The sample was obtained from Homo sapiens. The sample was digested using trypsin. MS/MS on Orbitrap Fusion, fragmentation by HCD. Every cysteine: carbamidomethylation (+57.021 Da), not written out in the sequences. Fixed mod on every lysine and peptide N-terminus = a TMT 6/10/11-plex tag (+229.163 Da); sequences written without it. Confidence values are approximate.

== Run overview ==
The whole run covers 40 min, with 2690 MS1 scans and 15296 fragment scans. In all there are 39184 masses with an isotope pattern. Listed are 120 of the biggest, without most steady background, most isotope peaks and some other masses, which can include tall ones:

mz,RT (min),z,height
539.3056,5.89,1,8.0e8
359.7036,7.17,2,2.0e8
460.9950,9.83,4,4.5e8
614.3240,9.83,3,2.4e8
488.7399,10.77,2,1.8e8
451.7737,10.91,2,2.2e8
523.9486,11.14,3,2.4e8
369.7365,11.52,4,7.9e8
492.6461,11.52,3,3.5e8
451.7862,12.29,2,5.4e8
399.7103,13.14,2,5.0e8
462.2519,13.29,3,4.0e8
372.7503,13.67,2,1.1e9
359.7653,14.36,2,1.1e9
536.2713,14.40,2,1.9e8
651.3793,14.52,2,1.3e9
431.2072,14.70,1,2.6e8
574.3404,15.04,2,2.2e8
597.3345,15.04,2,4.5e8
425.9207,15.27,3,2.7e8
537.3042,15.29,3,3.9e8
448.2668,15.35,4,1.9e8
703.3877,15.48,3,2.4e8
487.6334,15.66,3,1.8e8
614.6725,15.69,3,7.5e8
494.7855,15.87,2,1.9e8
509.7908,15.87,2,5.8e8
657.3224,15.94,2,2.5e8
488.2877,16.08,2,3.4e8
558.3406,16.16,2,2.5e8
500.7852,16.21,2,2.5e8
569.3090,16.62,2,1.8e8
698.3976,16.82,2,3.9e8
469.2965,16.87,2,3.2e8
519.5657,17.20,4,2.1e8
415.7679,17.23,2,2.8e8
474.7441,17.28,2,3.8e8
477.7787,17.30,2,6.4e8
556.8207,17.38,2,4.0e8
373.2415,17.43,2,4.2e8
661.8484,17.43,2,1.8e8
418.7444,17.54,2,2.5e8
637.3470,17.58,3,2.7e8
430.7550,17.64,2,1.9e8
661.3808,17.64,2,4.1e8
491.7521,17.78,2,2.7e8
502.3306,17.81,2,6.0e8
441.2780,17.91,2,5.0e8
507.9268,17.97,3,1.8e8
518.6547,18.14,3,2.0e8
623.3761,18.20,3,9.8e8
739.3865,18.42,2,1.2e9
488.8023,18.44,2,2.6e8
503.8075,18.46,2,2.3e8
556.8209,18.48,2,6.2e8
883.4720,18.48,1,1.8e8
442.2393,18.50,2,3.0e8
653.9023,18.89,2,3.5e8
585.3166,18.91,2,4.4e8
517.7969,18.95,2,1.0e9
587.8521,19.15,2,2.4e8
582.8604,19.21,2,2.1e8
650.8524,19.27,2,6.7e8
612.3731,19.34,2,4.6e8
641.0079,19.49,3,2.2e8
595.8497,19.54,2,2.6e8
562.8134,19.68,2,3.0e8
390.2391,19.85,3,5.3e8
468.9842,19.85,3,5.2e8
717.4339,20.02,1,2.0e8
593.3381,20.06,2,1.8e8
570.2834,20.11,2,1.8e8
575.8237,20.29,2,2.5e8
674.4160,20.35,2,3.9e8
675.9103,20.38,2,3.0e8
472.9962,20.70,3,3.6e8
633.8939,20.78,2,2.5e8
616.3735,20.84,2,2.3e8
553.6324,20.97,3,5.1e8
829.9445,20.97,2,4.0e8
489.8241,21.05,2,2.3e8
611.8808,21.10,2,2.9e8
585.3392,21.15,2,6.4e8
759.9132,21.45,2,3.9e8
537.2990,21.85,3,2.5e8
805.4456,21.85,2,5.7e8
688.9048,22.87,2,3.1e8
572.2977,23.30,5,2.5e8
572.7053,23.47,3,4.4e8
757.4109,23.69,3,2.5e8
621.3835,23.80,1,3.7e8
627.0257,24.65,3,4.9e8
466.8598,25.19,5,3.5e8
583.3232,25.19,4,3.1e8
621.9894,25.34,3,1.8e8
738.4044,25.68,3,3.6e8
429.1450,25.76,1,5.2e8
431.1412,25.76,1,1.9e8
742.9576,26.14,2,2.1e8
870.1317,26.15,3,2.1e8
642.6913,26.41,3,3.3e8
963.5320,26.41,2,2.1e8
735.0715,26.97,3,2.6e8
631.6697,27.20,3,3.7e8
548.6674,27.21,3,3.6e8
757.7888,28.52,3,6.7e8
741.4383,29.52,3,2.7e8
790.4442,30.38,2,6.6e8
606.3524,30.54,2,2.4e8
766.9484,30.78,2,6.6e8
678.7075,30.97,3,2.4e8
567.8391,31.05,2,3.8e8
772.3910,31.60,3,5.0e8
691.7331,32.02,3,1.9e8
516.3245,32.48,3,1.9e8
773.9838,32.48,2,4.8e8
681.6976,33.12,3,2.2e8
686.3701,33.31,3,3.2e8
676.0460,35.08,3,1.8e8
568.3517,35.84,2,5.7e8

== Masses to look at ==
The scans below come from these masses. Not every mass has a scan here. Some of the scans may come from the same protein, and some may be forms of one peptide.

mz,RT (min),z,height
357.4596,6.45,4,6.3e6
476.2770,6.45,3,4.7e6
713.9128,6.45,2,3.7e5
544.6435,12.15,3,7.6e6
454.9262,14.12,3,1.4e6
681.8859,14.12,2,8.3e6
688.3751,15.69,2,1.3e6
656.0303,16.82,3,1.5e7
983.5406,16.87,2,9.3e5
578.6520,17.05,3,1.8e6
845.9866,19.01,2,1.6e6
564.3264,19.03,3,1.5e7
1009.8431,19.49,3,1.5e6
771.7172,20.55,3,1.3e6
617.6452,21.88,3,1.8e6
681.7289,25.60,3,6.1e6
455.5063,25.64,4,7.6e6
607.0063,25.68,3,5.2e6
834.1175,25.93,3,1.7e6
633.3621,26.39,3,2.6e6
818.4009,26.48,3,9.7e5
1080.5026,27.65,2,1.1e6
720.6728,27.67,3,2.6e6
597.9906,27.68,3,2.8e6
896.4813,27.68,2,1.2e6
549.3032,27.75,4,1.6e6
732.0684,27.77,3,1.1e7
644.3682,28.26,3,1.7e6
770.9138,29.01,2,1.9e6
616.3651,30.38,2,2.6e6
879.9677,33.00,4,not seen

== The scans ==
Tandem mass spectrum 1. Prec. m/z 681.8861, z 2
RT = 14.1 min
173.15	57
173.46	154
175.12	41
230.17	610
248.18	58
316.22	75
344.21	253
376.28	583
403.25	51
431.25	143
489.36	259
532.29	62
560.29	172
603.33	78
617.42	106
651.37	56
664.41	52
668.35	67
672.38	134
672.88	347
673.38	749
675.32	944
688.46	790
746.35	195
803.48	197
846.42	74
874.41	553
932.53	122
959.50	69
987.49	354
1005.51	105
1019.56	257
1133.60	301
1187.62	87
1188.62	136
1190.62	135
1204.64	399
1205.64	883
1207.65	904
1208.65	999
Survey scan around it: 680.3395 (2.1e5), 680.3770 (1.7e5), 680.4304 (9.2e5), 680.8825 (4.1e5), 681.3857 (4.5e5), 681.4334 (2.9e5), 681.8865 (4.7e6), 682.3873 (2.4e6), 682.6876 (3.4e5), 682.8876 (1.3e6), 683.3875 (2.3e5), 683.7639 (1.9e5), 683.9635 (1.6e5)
Ions assigned: {"376.28": "y1+ +K", "489.36": "y2+ +I", "617.42": "y3+ +Q", "688.46": "y4+ +A", "803.48": "y5+ +D", "932.53": "y6+ +E", "1019.56": "y7+ +S", "344.21": "b1+ +N", "431.25": "b2+ +S", "560.29": "b3+ +E", "675.32": "b4+ +D", "746.35": "b5+ +A", "874.41": "b6+ +Q", "987.49": "b7+ +I", "316.22": "a1+", "403.25": "a2+", "532.29": "a3+", "846.42": "a6+", "959.50": "a7+", "672.88": "precursor-H2O++", "673.38": "precursor-NH3++", "230.17": "cleaved tag"}
Assignment: NSEDAQIK (prob. 0.99)

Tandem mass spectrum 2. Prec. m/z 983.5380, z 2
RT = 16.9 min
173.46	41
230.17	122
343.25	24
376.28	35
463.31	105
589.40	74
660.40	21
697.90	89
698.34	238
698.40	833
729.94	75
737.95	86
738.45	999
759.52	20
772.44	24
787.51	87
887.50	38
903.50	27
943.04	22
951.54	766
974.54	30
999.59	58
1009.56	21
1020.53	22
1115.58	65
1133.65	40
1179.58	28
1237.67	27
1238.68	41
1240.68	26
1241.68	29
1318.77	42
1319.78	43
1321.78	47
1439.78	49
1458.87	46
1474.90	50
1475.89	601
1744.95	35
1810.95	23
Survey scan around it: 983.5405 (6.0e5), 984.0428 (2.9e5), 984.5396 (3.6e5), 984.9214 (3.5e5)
Ions assigned: {"376.28": "y1+ +K", "463.31": "y2+ +S", "1179.58": "y8+", "787.51": "b3+ +EAK", "999.59": "b5+ +PD", "903.50": "y6-CH4SO+", "1115.58": "y8-CH4SO+", "1439.78": "b9-CH4SO+", "759.52": "a3+", "951.54": "precursor-CH4SO++", "974.54": "precursor-H2O++", "230.17": "cleaved tag"}
Assignment: EAKPDELM[+15.9949]DSK (prob. 0.90)

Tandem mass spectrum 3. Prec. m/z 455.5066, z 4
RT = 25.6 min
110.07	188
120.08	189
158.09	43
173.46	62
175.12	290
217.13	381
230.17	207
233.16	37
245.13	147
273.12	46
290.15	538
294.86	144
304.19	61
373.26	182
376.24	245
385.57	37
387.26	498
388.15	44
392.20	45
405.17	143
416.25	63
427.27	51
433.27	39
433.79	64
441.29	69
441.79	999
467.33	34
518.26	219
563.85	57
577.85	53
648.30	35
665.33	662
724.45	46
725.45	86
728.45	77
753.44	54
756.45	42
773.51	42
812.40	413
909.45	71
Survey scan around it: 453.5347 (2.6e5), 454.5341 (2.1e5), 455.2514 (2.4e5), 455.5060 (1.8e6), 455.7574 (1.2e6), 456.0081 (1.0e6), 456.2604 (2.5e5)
Ions assigned: {"175.12": "y1+ +R", "290.15": "y2+ +D", "405.17": "y3+ +D", "518.26": "y4+ +L", "665.33": "y5+ +F", "812.40": "y6+ +F", "909.45": "y7+ +P", "416.25": "b1+ +W", "773.51": "b2+ +K", "387.26": "b2++", "304.19": "b3+++ +H", "577.85": "b5++ +PF", "385.57": "b5+++", "158.09": "y1-NH3+", "273.12": "y2-NH3+", "388.15": "y3-NH3+", "648.30": "y5-NH3+", "217.13": "int(PF-CO)", "245.13": "int(PF)", "392.20": "int(PFF)", "110.07": "immonium H", "120.08": "immonium F", "230.17": "cleaved tag"}
Assignment: WKHPFFLDDR (prob. 0.99)

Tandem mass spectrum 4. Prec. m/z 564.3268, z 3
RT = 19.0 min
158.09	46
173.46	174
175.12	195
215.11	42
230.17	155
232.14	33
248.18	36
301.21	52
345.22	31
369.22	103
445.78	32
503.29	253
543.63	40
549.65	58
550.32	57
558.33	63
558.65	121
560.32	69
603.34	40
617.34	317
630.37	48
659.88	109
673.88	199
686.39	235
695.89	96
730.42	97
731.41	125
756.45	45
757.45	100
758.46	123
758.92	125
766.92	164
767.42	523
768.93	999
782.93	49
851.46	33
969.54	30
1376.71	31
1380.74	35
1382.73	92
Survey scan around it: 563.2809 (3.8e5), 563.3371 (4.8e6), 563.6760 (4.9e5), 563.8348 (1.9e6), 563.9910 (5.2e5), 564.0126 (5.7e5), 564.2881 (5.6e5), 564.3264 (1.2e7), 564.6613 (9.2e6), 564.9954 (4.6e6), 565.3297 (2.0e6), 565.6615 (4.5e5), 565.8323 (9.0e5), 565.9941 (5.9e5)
Ions assigned: {"175.12": "y1+ +R", "232.14": "y2+ +G", "345.22": "y3+ +L", "686.39": "y6+ +NNL", "630.37": "y9++ +TKD", "695.89": "y10++ +M", "301.21": "b1+ +A", "445.78": "b4++ +MTK", "503.29": "b5++ +D", "560.32": "b6++ +N", "617.34": "b7++ +N", "673.88": "b8++ +L", "730.42": "b9++ +L", "158.09": "y1-NH3+", "215.11": "y2-NH3+", "558.33": "precursor-H2O+++", "558.65": "precursor-NH3+++", "230.17": "cleaved tag"}
Assignment: AMTKDNNLLGR (prob. 0.99)

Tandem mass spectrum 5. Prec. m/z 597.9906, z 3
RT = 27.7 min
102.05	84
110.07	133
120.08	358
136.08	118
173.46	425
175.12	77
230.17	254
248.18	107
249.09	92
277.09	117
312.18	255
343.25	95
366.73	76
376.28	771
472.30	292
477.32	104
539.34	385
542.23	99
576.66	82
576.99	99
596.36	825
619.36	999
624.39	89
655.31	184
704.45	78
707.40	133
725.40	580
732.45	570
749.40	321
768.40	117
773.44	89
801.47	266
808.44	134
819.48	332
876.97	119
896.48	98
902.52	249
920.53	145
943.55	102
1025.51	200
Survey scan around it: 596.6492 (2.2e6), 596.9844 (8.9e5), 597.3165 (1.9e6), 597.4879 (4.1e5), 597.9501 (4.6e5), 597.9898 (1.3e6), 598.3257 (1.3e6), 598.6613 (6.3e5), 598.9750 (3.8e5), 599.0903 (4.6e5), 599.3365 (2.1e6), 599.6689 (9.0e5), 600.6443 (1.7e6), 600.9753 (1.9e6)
Ions assigned: {"376.28": "y1+ +K", "539.34": "y2+ +Y", "596.36": "y3+ +G", "725.40": "y4+ +E", "343.25": "b1+ +I", "472.30": "b2+ +E", "619.36": "b3+ +F", "732.45": "b4+ +I", "819.48": "b5+ +S", "920.53": "b6+ +T", "707.40": "y4-H2O+", "808.44": "y5-CH4SO+", "801.47": "b5-H2O+", "902.52": "b6-H2O+", "704.45": "a4+", "576.66": "precursor-CH4SO+++", "249.09": "int(TM[+15.9949])", "277.09": "int(M[+15.9949]E)", "102.05": "immonium E", "120.08": "immonium F", "136.08": "immonium Y", "230.17": "cleaved tag", "576.99": "precursor-CH4SO+++ isotope"}
Assignment: IEFISTM[+15.9949]EGYK (prob. 0.99)

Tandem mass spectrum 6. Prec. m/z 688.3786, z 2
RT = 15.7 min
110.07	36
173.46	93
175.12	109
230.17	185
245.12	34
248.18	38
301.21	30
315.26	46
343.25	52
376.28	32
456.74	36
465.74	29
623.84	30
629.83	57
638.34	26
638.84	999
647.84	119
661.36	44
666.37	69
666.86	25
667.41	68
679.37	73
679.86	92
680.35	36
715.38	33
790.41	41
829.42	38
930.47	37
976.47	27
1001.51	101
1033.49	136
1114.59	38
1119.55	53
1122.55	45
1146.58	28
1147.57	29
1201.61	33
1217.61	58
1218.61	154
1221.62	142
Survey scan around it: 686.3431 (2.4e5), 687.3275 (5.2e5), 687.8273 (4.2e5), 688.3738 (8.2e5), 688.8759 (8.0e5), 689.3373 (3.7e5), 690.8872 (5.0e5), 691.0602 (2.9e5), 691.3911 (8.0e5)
Ions assigned: {"175.12": "y1+ +R", "661.36": "y6+", "790.41": "y7+ +E", "1033.49": "y9+ +NE", "343.25": "b1+ +I", "715.38": "b4+ +NEE", "829.42": "b5+ +N", "930.47": "b6+ +T", "1001.51": "b7+ +A", "1114.59": "b8+ +I", "245.12": "y2-NH3+", "315.26": "a1+", "679.37": "precursor-H2O++", "679.86": "precursor-NH3++", "230.17": "cleaved tag"}
Assignment: INEENTAISR (prob. 0.90)

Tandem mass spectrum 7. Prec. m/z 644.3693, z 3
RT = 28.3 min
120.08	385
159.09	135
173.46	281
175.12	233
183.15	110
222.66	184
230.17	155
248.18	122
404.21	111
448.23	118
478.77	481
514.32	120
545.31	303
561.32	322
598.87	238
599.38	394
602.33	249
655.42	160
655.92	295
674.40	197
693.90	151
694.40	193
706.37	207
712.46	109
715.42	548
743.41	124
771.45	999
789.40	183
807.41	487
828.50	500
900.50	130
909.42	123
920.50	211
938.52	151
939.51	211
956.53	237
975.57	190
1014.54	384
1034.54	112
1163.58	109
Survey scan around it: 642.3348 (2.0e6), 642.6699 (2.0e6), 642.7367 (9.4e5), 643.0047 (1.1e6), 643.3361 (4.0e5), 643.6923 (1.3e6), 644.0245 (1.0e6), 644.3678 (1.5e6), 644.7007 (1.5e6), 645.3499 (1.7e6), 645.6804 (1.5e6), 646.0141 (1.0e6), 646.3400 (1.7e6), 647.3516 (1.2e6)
Ions assigned: {"175.12": "y1+ +R", "222.66": "y3++ +LR", "956.53": "y9+", "478.77": "y9++", "693.90": "y13++", "545.31": "b3+ +SIN[+0.9840]", "602.33": "b4+ +G", "715.42": "b5+ +I", "828.50": "b6+ +L", "975.57": "b7+ +F", "938.52": "y9-H2O+", "939.51": "y9-NH3+", "120.08": "immonium F", "230.17": "cleaved tag", "694.40": "y13++ isotope"}
Assignment: SIN[+0.9840]GILFPGGSVDLRR (prob. 0.90)

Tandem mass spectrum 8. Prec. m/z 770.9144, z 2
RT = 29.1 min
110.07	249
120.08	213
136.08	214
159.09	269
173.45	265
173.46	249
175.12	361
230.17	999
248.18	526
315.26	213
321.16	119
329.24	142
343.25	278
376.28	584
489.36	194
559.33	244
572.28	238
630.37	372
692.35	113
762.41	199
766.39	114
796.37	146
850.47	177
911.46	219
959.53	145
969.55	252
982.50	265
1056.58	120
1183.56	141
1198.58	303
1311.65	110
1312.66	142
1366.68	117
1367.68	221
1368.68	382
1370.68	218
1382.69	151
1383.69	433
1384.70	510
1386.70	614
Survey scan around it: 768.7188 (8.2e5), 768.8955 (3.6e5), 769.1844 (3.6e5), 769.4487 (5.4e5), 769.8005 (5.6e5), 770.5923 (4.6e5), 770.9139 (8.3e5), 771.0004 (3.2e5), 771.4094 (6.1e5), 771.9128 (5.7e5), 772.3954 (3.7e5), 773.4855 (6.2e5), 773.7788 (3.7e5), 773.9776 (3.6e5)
Ions assigned: {"175.12": "y1+ +R", "572.28": "y4+ +SFY", "911.46": "y7+ +PLE", "982.50": "y8+ +A", "1198.58": "y10+ +SE", "343.25": "b1+ +L", "559.33": "b3+ +SE", "630.37": "b4+ +A", "969.55": "b7+ +PLE", "1056.58": "b8+ +S", "321.16": "y2-NH3+", "315.26": "a1+", "762.41": "precursor-NH3++", "120.08": "immonium F", "136.08": "immonium Y", "230.17": "cleaved tag"}
Assignment: LSEAPLESFYR (prob. 0.99)

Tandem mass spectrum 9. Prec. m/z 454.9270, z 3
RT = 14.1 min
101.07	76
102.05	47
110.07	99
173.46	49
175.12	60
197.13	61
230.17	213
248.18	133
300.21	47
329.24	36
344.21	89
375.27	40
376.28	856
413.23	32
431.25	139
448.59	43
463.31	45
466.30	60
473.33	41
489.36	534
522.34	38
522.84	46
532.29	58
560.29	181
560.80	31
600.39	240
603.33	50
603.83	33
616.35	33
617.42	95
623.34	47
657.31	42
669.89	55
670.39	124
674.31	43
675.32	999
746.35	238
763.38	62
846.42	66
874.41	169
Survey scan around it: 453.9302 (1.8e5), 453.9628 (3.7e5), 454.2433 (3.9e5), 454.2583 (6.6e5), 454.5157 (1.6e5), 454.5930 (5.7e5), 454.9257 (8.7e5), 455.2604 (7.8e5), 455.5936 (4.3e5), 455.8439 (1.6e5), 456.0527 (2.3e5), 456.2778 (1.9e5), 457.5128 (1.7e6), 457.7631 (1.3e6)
The same neutral mass as scan 1, at another charge and at about the same time. Shared peaks include that scan's b2+, b3+, b4+, b5+, b6+, y1+, y2+ and y3+.
Ions assigned: {"376.28": "y1+ +K", "489.36": "y2+ +I", "617.42": "y3+ +Q", "344.21": "b1+ +N", "431.25": "b2+ +S", "560.29": "b3+ +E", "675.32": "b4+ +D", "746.35": "b5+ +A", "874.41": "b6+ +Q", "600.39": "y3-NH3+", "413.23": "b2-H2O+", "657.31": "b4-H2O+", "532.29": "a3+", "846.42": "a6+", "101.07": "immonium Q", "102.05": "immonium E", "230.17": "cleaved tag"}
Assignment: NSEDAQIK (prob. 0.99)

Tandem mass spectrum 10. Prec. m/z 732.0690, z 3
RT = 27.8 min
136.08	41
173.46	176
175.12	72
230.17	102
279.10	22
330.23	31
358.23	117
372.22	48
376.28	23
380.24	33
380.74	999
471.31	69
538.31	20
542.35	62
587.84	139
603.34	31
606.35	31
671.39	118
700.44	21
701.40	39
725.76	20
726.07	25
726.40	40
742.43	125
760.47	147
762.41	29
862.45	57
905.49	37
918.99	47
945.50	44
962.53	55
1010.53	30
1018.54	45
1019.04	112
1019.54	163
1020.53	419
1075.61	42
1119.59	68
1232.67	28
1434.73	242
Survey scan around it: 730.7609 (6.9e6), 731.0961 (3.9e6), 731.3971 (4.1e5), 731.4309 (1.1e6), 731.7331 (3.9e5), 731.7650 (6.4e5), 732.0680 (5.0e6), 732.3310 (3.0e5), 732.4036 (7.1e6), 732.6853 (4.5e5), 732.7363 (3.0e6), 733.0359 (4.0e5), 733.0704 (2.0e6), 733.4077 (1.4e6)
Ions assigned: {"175.12": "y1+ +R", "760.47": "y4+ +PMK", "380.74": "y4++", "962.53": "y6+ +SD", "1075.61": "y7+ +L", "538.31": "y7++", "587.84": "y8++ +V", "762.41": "y11++ +AYD", "862.45": "y13++ +AE", "918.99": "y14++ +I", "358.23": "b1+ +Q", "471.31": "b2+ +I", "542.35": "b3+ +A", "671.39": "b4+ +E", "742.43": "b5+ +A", "905.49": "b6+ +Y", "1119.59": "b8+ +DV", "1232.67": "b9+ +L", "1434.73": "b11+ +SD", "372.22": "y4-NH3++", "945.50": "y6-NH3+", "330.23": "a1+", "726.07": "precursor-H2O+++", "726.40": "precursor-NH3+++", "279.10": "int(YD)", "136.08": "immonium Y", "230.17": "cleaved tag"}
Assignment: QIAEAYDVLSDPMKR (prob. 0.99)

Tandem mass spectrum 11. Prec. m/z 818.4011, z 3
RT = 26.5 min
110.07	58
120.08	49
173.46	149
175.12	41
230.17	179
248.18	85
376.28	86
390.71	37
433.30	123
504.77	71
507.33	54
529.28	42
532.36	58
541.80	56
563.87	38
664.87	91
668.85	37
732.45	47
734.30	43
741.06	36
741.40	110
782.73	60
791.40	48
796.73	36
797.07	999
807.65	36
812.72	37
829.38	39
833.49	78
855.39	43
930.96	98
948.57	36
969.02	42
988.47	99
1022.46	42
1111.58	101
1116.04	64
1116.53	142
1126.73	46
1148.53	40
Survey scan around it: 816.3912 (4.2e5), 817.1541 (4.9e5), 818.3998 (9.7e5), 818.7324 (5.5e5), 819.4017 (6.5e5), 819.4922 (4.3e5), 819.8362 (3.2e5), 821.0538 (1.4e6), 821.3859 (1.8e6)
Ions assigned: {"376.28": "y1+ +K", "433.30": "y2+ +G", "532.36": "y3+ +V", "732.45": "y5+ +AE", "833.49": "y6+ +T", "930.96": "y15++", "988.47": "y16++ +D", "529.28": "b3-CH4SO+", "797.07": "precursor-CH4SO+++", "812.72": "precursor-NH3+++", "120.08": "immonium F", "230.17": "cleaved tag"}
Assignment: M[+15.9949]TDSFTEQADQVTAEVGK + a sodium ion in place of a proton (+21.982 Da) (site open) (prob. 0.40)

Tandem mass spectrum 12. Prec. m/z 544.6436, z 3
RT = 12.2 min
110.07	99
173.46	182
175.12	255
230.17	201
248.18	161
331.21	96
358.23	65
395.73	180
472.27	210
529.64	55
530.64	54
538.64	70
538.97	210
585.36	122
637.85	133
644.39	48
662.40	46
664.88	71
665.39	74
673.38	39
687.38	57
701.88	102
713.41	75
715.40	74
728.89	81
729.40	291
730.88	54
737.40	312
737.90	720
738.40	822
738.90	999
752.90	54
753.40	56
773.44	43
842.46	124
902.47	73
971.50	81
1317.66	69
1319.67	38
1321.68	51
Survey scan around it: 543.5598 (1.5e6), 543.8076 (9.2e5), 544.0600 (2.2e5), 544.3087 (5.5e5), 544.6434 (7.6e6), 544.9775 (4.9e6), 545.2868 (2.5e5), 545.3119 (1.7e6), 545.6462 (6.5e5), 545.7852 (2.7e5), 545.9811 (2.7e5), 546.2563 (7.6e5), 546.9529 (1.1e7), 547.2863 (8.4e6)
Ions assigned: {"175.12": "y1+ +R", "331.21": "y3++ +KE", "395.73": "y4++ +E", "637.85": "y8++", "358.23": "b1+ +Q", "472.27": "b2+ +N", "585.36": "b3+ +L", "713.41": "b4+ +Q", "842.46": "b5+ +E", "971.50": "b6+ +E", "664.88": "b7++ +K", "729.40": "b8++ +E", "644.39": "y3-NH3+", "773.44": "y4-NH3+", "902.47": "y5-NH3+", "538.64": "precursor-H2O+++", "538.97": "precursor-NH3+++", "230.17": "cleaved tag", "665.39": "b7++ isotope"}
Assignment: QNLQEEKER (prob. 0.99)

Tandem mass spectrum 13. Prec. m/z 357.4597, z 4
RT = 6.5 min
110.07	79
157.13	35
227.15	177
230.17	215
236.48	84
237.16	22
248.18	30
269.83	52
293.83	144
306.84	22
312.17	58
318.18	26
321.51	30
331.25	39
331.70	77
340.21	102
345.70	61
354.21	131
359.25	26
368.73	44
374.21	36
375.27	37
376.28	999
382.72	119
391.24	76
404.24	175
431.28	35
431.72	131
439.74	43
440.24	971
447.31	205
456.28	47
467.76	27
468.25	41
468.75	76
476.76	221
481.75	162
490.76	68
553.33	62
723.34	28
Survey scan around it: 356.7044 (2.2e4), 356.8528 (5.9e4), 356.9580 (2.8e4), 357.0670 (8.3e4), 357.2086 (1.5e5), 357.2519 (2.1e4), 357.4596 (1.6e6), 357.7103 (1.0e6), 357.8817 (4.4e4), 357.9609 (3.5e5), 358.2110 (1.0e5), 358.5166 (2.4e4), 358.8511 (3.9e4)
Ions assigned: {"376.28": "y1+ +K", "447.31": "y2+ +A", "237.16": "b2++ +SR", "354.21": "b4++ +PH", "236.48": "b4+++", "382.72": "b5++ +G", "440.24": "b6++ +D", "293.83": "b6+++", "490.76": "b7++ +T", "359.25": "y1-NH3+", "456.28": "b2-NH3+", "553.33": "b3-NH3+", "345.70": "b4-NH3++", "374.21": "b5-NH3++", "431.72": "b6-NH3++", "481.75": "b7-H2O++", "110.07": "immonium H", "230.17": "cleaved tag"}
Assignment: SRPHGDTAK (prob. 0.99)

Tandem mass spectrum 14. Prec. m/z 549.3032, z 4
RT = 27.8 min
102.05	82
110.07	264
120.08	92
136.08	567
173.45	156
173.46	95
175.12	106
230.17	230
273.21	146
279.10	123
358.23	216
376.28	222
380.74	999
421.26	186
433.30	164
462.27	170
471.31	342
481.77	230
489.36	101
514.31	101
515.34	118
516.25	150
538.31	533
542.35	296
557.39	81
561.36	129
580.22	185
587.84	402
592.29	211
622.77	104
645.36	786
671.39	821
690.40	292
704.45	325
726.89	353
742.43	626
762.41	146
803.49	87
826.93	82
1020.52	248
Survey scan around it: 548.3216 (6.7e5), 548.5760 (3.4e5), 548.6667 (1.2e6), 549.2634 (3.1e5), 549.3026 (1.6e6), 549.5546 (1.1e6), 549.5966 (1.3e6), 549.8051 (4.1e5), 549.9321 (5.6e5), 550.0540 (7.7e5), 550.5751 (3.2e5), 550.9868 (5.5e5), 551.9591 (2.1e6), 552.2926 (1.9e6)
Same neutral mass as scan 10, at another charge and at about the same time. The peaks in common include that scan's b3+, b4+, b5+, y1+, y4++, y7++, y8++ and y11++.
Ions assigned: {"175.12": "y1+ +R", "380.74": "y4++ +PMK", "481.77": "y6++ +SD", "538.31": "y7++ +L", "587.84": "y8++ +V", "645.36": "y9++ +D", "726.89": "y10++ +Y", "762.41": "y11++ +A", "826.93": "y12++ +E", "358.23": "b1+ +Q", "471.31": "b2+ +I", "542.35": "b3+ +A", "671.39": "b4+ +E", "742.43": "b5+ +A", "1020.52": "b7+ +YD", "279.10": "int(YD)", "102.05": "immonium E", "136.08": "immonium Y", "230.17": "cleaved tag"}
Assignment: QIAEAYDVLSDPMKR (prob. 0.99)
Likely also present: LTLFHIEQGK (3+, m/z 548.67): y1+ 376.28, y2+ 433.30, b3+ 557.39, y3+ 561.36, y4+ 690.40, b4+ 704.45, y5+ 803.49

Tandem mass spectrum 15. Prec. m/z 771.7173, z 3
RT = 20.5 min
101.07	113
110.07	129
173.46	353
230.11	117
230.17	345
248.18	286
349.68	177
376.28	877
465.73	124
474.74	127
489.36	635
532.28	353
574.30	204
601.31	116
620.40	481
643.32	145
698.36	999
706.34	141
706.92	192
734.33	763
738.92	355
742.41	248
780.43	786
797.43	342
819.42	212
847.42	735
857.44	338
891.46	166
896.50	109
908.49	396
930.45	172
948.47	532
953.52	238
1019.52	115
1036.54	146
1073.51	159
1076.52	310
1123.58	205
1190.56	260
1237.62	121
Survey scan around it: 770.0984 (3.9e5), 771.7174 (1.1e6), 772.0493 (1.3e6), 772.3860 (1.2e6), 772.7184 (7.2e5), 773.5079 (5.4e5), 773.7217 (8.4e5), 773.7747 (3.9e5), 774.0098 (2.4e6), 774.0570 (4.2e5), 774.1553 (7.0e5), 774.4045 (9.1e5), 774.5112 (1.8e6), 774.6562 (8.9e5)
Ions assigned: {"601.31": "y7+", "698.36": "y8+ +P", "349.68": "y8++", "797.43": "y9+ +V", "896.50": "y10+ +V", "953.52": "y11+ +G", "532.28": "b3+ +AAC", "742.41": "b5+ +PL", "857.44": "b6+ +D", "1073.51": "b8+ +SE", "230.17": "cleaved tag"}
Assignment: AACPLDSESAEGVVPPASGGGR (prob. 0.90)
Likely also present: GEGTCITQNSQQCMLK (3+, m/z 771.72): y1+ 376.28, y2+ 489.36, b4+ 574.30, y3+ 620.40, b5+ 734.33, y4+ 780.43, b6+ 847.42, y5+ 908.49, b7+ 948.47, y6+ 1036.54, b8+ 1076.52, y7+ 1123.58, b9+ 1190.56, y8+ 1237.62

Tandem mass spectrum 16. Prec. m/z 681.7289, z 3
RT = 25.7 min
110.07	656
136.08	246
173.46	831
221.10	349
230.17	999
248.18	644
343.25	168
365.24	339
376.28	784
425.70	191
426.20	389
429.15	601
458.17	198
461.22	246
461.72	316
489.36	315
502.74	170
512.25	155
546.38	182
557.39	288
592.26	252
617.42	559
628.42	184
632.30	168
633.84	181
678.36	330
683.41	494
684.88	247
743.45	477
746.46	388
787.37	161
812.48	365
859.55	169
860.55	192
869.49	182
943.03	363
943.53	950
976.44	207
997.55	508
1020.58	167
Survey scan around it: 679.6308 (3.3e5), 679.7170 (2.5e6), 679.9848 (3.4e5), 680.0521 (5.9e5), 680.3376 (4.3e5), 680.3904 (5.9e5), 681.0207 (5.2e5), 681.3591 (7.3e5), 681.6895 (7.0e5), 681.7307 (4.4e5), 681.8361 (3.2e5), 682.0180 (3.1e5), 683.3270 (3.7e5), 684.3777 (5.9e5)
Ions assigned: {"376.28": "y1+ +K", "489.36": "y2+ +L", "546.38": "y3+ +G", "683.41": "y8++", "678.36": "b4+", "684.88": "b8++", "136.08": "immonium Y", "230.17": "cleaved tag"}
Assignment: GIYDKFGEEGLK (prob. 0.90)

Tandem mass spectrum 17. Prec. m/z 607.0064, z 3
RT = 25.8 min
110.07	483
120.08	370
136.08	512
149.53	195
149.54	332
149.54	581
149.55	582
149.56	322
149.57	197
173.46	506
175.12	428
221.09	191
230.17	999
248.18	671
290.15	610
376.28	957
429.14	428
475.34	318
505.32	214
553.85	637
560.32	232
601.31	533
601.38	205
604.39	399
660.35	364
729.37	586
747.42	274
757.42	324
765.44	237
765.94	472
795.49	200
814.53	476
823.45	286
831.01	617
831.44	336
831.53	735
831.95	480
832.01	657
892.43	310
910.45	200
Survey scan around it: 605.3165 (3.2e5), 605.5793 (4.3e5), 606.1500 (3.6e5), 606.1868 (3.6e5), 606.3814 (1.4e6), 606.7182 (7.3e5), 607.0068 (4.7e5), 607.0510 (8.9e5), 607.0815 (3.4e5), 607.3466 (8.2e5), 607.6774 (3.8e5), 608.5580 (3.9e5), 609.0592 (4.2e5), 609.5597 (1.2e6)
Ions assigned: {"175.12": "y1+ +R", "290.15": "y2+ +D", "765.44": "b8++", "892.43": "y7-NH3+", "110.07": "immonium H", "120.08": "immonium F", "230.17": "cleaved tag"}
Assignment: WKHPFFLDDR (prob. 0.60)

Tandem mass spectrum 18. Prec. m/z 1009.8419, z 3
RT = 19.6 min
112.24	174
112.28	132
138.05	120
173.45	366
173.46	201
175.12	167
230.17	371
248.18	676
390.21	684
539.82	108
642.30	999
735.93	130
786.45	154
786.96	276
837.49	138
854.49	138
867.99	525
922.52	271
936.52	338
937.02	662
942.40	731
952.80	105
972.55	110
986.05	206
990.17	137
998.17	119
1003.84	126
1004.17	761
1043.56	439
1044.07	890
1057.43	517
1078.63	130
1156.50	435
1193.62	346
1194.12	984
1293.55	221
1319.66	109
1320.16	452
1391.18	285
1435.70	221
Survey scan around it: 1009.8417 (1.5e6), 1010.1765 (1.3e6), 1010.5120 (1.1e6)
Ions assigned: -
Assignment: not identified

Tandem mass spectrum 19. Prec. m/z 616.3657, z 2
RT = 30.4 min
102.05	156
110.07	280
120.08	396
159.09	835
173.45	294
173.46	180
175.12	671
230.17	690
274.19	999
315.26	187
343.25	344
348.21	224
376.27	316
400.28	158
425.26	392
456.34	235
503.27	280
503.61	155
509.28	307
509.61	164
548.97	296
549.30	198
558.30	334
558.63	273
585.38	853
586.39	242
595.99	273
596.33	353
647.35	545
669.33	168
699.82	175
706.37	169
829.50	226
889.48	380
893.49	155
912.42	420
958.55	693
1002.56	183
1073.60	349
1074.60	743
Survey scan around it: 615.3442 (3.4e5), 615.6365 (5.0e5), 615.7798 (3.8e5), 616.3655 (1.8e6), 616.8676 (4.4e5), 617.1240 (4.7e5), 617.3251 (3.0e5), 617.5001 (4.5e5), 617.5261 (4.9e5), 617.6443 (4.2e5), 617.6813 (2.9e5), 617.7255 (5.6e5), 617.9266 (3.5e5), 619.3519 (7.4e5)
Ions assigned: {"175.12": "y1+ +R", "274.19": "y2+ +V", "647.35": "y5+ +PFE", "889.48": "y7+ +LE", "343.25": "b1+ +L", "456.34": "b2+ +L", "585.38": "b3+ +E", "829.50": "b5+ +PF", "958.55": "b6+ +E", "315.26": "a1+", "102.05": "immonium E", "120.08": "immonium F", "230.17": "cleaved tag"}
Assignment: LLEPFEVR (prob. 0.99)

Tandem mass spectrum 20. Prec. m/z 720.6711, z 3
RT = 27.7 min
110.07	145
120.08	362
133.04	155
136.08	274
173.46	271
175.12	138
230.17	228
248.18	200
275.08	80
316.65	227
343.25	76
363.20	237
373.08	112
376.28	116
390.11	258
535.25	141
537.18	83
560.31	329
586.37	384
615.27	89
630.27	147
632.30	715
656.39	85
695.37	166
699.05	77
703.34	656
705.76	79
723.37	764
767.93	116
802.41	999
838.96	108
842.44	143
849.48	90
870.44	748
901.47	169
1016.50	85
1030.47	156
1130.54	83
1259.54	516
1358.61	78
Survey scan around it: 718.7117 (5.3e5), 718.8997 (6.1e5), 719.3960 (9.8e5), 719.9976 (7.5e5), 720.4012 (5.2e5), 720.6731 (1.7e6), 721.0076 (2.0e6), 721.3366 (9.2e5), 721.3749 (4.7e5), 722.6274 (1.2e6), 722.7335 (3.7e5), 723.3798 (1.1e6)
Ions assigned: {"175.12": "y1+ +R", "363.20": "y3+ +ST", "535.25": "y5+ +GD", "632.30": "y6+ +P", "316.65": "y6++", "703.34": "y7+ +A", "802.41": "y8+ +V", "901.47": "y9+ +V", "1016.50": "y10+ +D", "1130.54": "y11+ +N", "343.25": "b1+ +L", "560.31": "b3+ +GC", "723.37": "b4+ +Y", "870.44": "b5+ +F", "1030.47": "b6+ +C", "1259.54": "b8+ +ND", "1358.61": "b9+ +V", "615.27": "y6-NH3+", "695.37": "a4+", "842.44": "a5+", "275.08": "int(CN)", "390.11": "int(CND)", "537.18": "int(FCND)", "120.08": "immonium F", "133.04": "immonium C(cam)", "136.08": "immonium Y", "230.17": "cleaved tag"}
Assignment: LGCYFCNDVVAPGDSTR (prob. 0.99)

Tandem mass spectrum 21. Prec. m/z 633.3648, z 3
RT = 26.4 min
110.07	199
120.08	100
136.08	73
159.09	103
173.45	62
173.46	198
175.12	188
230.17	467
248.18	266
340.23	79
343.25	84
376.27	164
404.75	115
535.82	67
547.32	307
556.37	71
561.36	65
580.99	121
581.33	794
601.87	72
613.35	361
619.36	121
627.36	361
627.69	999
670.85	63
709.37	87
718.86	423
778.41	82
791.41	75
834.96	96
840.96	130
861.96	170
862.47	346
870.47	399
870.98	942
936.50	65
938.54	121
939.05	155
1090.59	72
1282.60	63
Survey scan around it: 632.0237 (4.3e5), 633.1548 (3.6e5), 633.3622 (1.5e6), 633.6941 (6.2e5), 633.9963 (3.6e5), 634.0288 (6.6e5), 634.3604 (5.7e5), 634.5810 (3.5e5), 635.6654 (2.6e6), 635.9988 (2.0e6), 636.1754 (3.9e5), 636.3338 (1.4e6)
Ions assigned: -
Assignment: unassigned

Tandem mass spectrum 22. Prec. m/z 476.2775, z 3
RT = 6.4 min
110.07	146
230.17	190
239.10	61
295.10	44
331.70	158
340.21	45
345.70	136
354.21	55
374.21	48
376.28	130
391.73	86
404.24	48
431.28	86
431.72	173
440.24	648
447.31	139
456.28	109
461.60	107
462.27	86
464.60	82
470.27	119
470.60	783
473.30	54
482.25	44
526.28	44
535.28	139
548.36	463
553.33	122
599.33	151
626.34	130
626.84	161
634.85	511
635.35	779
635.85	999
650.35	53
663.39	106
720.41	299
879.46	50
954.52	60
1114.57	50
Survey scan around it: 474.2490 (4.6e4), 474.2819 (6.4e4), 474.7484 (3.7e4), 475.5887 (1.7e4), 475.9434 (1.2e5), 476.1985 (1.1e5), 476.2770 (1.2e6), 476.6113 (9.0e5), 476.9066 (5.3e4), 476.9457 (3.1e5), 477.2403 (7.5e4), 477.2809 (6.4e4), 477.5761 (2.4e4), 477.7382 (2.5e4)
Same neutral mass as scan 13, in a different charge state and at about the same time. Recurring here: that scan's b4++, b6++, y1+ and y2+.
Ions assigned: {"376.28": "y1+ +K", "447.31": "y2+ +A", "548.36": "y3+ +T", "663.39": "y4+ +D", "720.41": "y5+ +G", "954.52": "y7+ +PH", "473.30": "b2+ +SR", "354.21": "b4++ +PH", "879.46": "b6+ +GD", "440.24": "b6++", "526.28": "b8++ +TA", "456.28": "b2-NH3+", "553.33": "b3-NH3+", "345.70": "b4-NH3++", "374.21": "b5-NH3++", "431.72": "b6-NH3++", "482.25": "b7-NH3++", "470.27": "precursor-H2O+++", "470.60": "precursor-NH3+++", "110.07": "immonium H", "230.17": "cleaved tag"}
Assignment: SRPHGDTAK (prob. 0.99)

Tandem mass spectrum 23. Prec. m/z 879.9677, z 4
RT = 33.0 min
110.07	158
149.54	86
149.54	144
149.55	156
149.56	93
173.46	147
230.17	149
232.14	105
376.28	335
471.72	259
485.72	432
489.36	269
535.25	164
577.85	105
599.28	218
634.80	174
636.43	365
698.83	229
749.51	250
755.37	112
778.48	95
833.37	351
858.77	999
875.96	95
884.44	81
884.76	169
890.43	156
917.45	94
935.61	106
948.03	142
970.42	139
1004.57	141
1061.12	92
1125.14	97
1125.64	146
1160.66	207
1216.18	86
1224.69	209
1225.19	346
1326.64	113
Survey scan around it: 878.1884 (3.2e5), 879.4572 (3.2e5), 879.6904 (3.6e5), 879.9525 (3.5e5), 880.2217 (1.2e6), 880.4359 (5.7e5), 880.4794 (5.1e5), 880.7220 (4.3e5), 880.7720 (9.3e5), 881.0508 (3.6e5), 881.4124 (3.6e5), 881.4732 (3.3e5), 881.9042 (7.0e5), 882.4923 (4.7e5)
Ions assigned: {"376.28": "y1+ +K", "489.36": "y2+ +L", "636.43": "y3+ +F", "749.51": "y4+ +L", "935.61": "y6+ +SV", "948.03": "y14++", "1004.57": "y15++ +L", "1061.12": "y16++ +I", "1125.14": "y17++ +Q", "1160.66": "y18++ +A", "1224.69": "y19++ +Q", "833.37": "b5+", "970.42": "b6+ +H", "485.72": "b6++", "535.25": "b7++ +V", "599.28": "b8++ +Q", "634.80": "b9++ +A", "698.83": "b10++ +Q", "755.37": "b11++ +I", "890.43": "b21+++", "1216.18": "y19-NH3++", "1326.64": "b21-NH3++", "110.07": "immonium H", "230.17": "cleaved tag", "1125.64": "y17++ isotope", "1225.19": "y19++ isotope"}
Assignment: QACEDHVQAQILPFREDSLDSVLFLK (prob. 0.99)

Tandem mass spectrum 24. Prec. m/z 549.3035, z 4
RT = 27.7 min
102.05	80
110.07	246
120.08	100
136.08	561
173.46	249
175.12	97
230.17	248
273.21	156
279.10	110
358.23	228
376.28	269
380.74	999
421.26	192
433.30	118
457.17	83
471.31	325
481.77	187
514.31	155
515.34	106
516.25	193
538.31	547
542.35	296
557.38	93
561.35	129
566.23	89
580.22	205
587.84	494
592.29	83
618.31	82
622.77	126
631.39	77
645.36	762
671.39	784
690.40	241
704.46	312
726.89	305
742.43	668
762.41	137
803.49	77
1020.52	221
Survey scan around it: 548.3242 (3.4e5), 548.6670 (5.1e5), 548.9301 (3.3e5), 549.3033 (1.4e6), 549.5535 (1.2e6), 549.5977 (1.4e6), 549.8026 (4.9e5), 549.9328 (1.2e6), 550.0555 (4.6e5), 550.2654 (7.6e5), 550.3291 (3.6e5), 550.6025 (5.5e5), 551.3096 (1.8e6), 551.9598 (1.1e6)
The same neutral mass as scan 10, at another charge and at about the same time. Shared peaks include scan 10's b3+, b4+, b5+, y1+, y4++, y7++, y8++ and y11++.
Ions assigned: {"175.12": "y1+ +R", "380.74": "y4++ +PMK", "481.77": "y6++ +SD", "538.31": "y7++ +L", "587.84": "y8++ +V", "645.36": "y9++ +D", "726.89": "y10++ +Y", "762.41": "y11++ +A", "358.23": "b1+ +Q", "471.31": "b2+ +I", "542.35": "b3+ +A", "671.39": "b4+ +E", "742.43": "b5+ +A", "1020.52": "b7+ +YD", "279.10": "int(YD)", "102.05": "immonium E", "136.08": "immonium Y", "230.17": "cleaved tag"}
Assignment: QIAEAYDVLSDPMKR (prob. 0.99)
Likely also present: LTLFHIEQGK (3+, m/z 548.67): y1+ 376.28, y2+ 433.30, b3+ 557.38, y3+ 561.35, y4+ 690.40, b4+ 704.46, y5+ 803.49

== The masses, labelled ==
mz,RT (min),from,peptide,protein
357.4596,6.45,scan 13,SRPHGDTAK,GGH
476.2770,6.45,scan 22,SRPHGDTAK,GGH
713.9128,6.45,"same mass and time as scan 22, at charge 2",SRPHGDTAK,GGH
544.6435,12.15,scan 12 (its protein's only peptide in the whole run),QNLQEEKER,FAF2 (rests on one peptide)
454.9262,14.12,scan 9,NSEDAQIK,DNAJB13
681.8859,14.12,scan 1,NSEDAQIK,DNAJB13
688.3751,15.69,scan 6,INEENTAISR,UGGT2
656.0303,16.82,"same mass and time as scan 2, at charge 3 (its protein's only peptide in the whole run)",EAKPDELM[+15.9949]DSK,VAPA (rests on one peptide)
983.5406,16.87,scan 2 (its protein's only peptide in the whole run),EAKPDELM[+15.9949]DSK,VAPA (rests on one peptide)
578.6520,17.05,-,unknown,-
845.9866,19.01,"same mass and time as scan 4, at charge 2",AMTKDNNLLGR,HSPA1A (or a close relative)
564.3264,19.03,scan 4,AMTKDNNLLGR,HSPA1A (or a close relative)
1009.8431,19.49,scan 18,unknown,-
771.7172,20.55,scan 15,AACPLDSESAEGVVPPASGGGR,TACC2
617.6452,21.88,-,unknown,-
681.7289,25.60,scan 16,GIYDKFGEEGLK,DNAJB13
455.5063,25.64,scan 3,WKHPFFLDDR,ASAH1
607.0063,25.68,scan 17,WKHPFFLDDR (uncertain),"ASAH1, if the peptide is right"
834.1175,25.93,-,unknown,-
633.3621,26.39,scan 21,unknown,-
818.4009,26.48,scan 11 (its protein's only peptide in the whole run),"M[+15.9949]TDSFTEQADQVTAEVGK, carrying a sodium ion in place of a proton (+21.982 Da) at an undetermined site (only a guess)","QDPR, if the peptide is right (rests on one peptide)"
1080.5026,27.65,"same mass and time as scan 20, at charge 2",LGCYFCNDVVAPGDSTR,ATG7
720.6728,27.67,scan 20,LGCYFCNDVVAPGDSTR,ATG7
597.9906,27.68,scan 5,IEFISTM[+15.9949]EGYK,GGH
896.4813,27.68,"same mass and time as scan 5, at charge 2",IEFISTM[+15.9949]EGYK,GGH
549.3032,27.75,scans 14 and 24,QIAEAYDVLSDPMKR,DNAJB13
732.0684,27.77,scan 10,QIAEAYDVLSDPMKR,DNAJB13
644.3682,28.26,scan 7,SIN[+0.9840]GILFPGGSVDLRR,GGH
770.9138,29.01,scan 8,LSEAPLESFYR,UGGT2
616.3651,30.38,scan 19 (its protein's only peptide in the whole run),LLEPFEVR,THEM6 (rests on one peptide)
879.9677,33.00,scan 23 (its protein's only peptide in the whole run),QACEDHVQAQILPFREDSLDSVLFLK,CUL4A (rests on one peptide)

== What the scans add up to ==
- Scans 1, 9, 10, 14, 16 and 24: 3 peptides of DnaJ homolog subfamily B member 13 (DNAJB13, P59910). These scans cover residues 14-21 and 47-73 of its 316 residues.
- Scans 5, 7, 13 and 22: 3 peptides of Gamma-glutamyl hydrolase (GGH, Q92820). These scans cover residues 24-32, 89-104 and 225-235 of its 318 residues.
- Scans 6 and 8: 2 peptides of UDP-glucose:glycoprotein glucosyltransferase 2 (UGGT2, Q9NYU1). These scans cover residues 783-792 and 1006-1016 of its 1516 residues.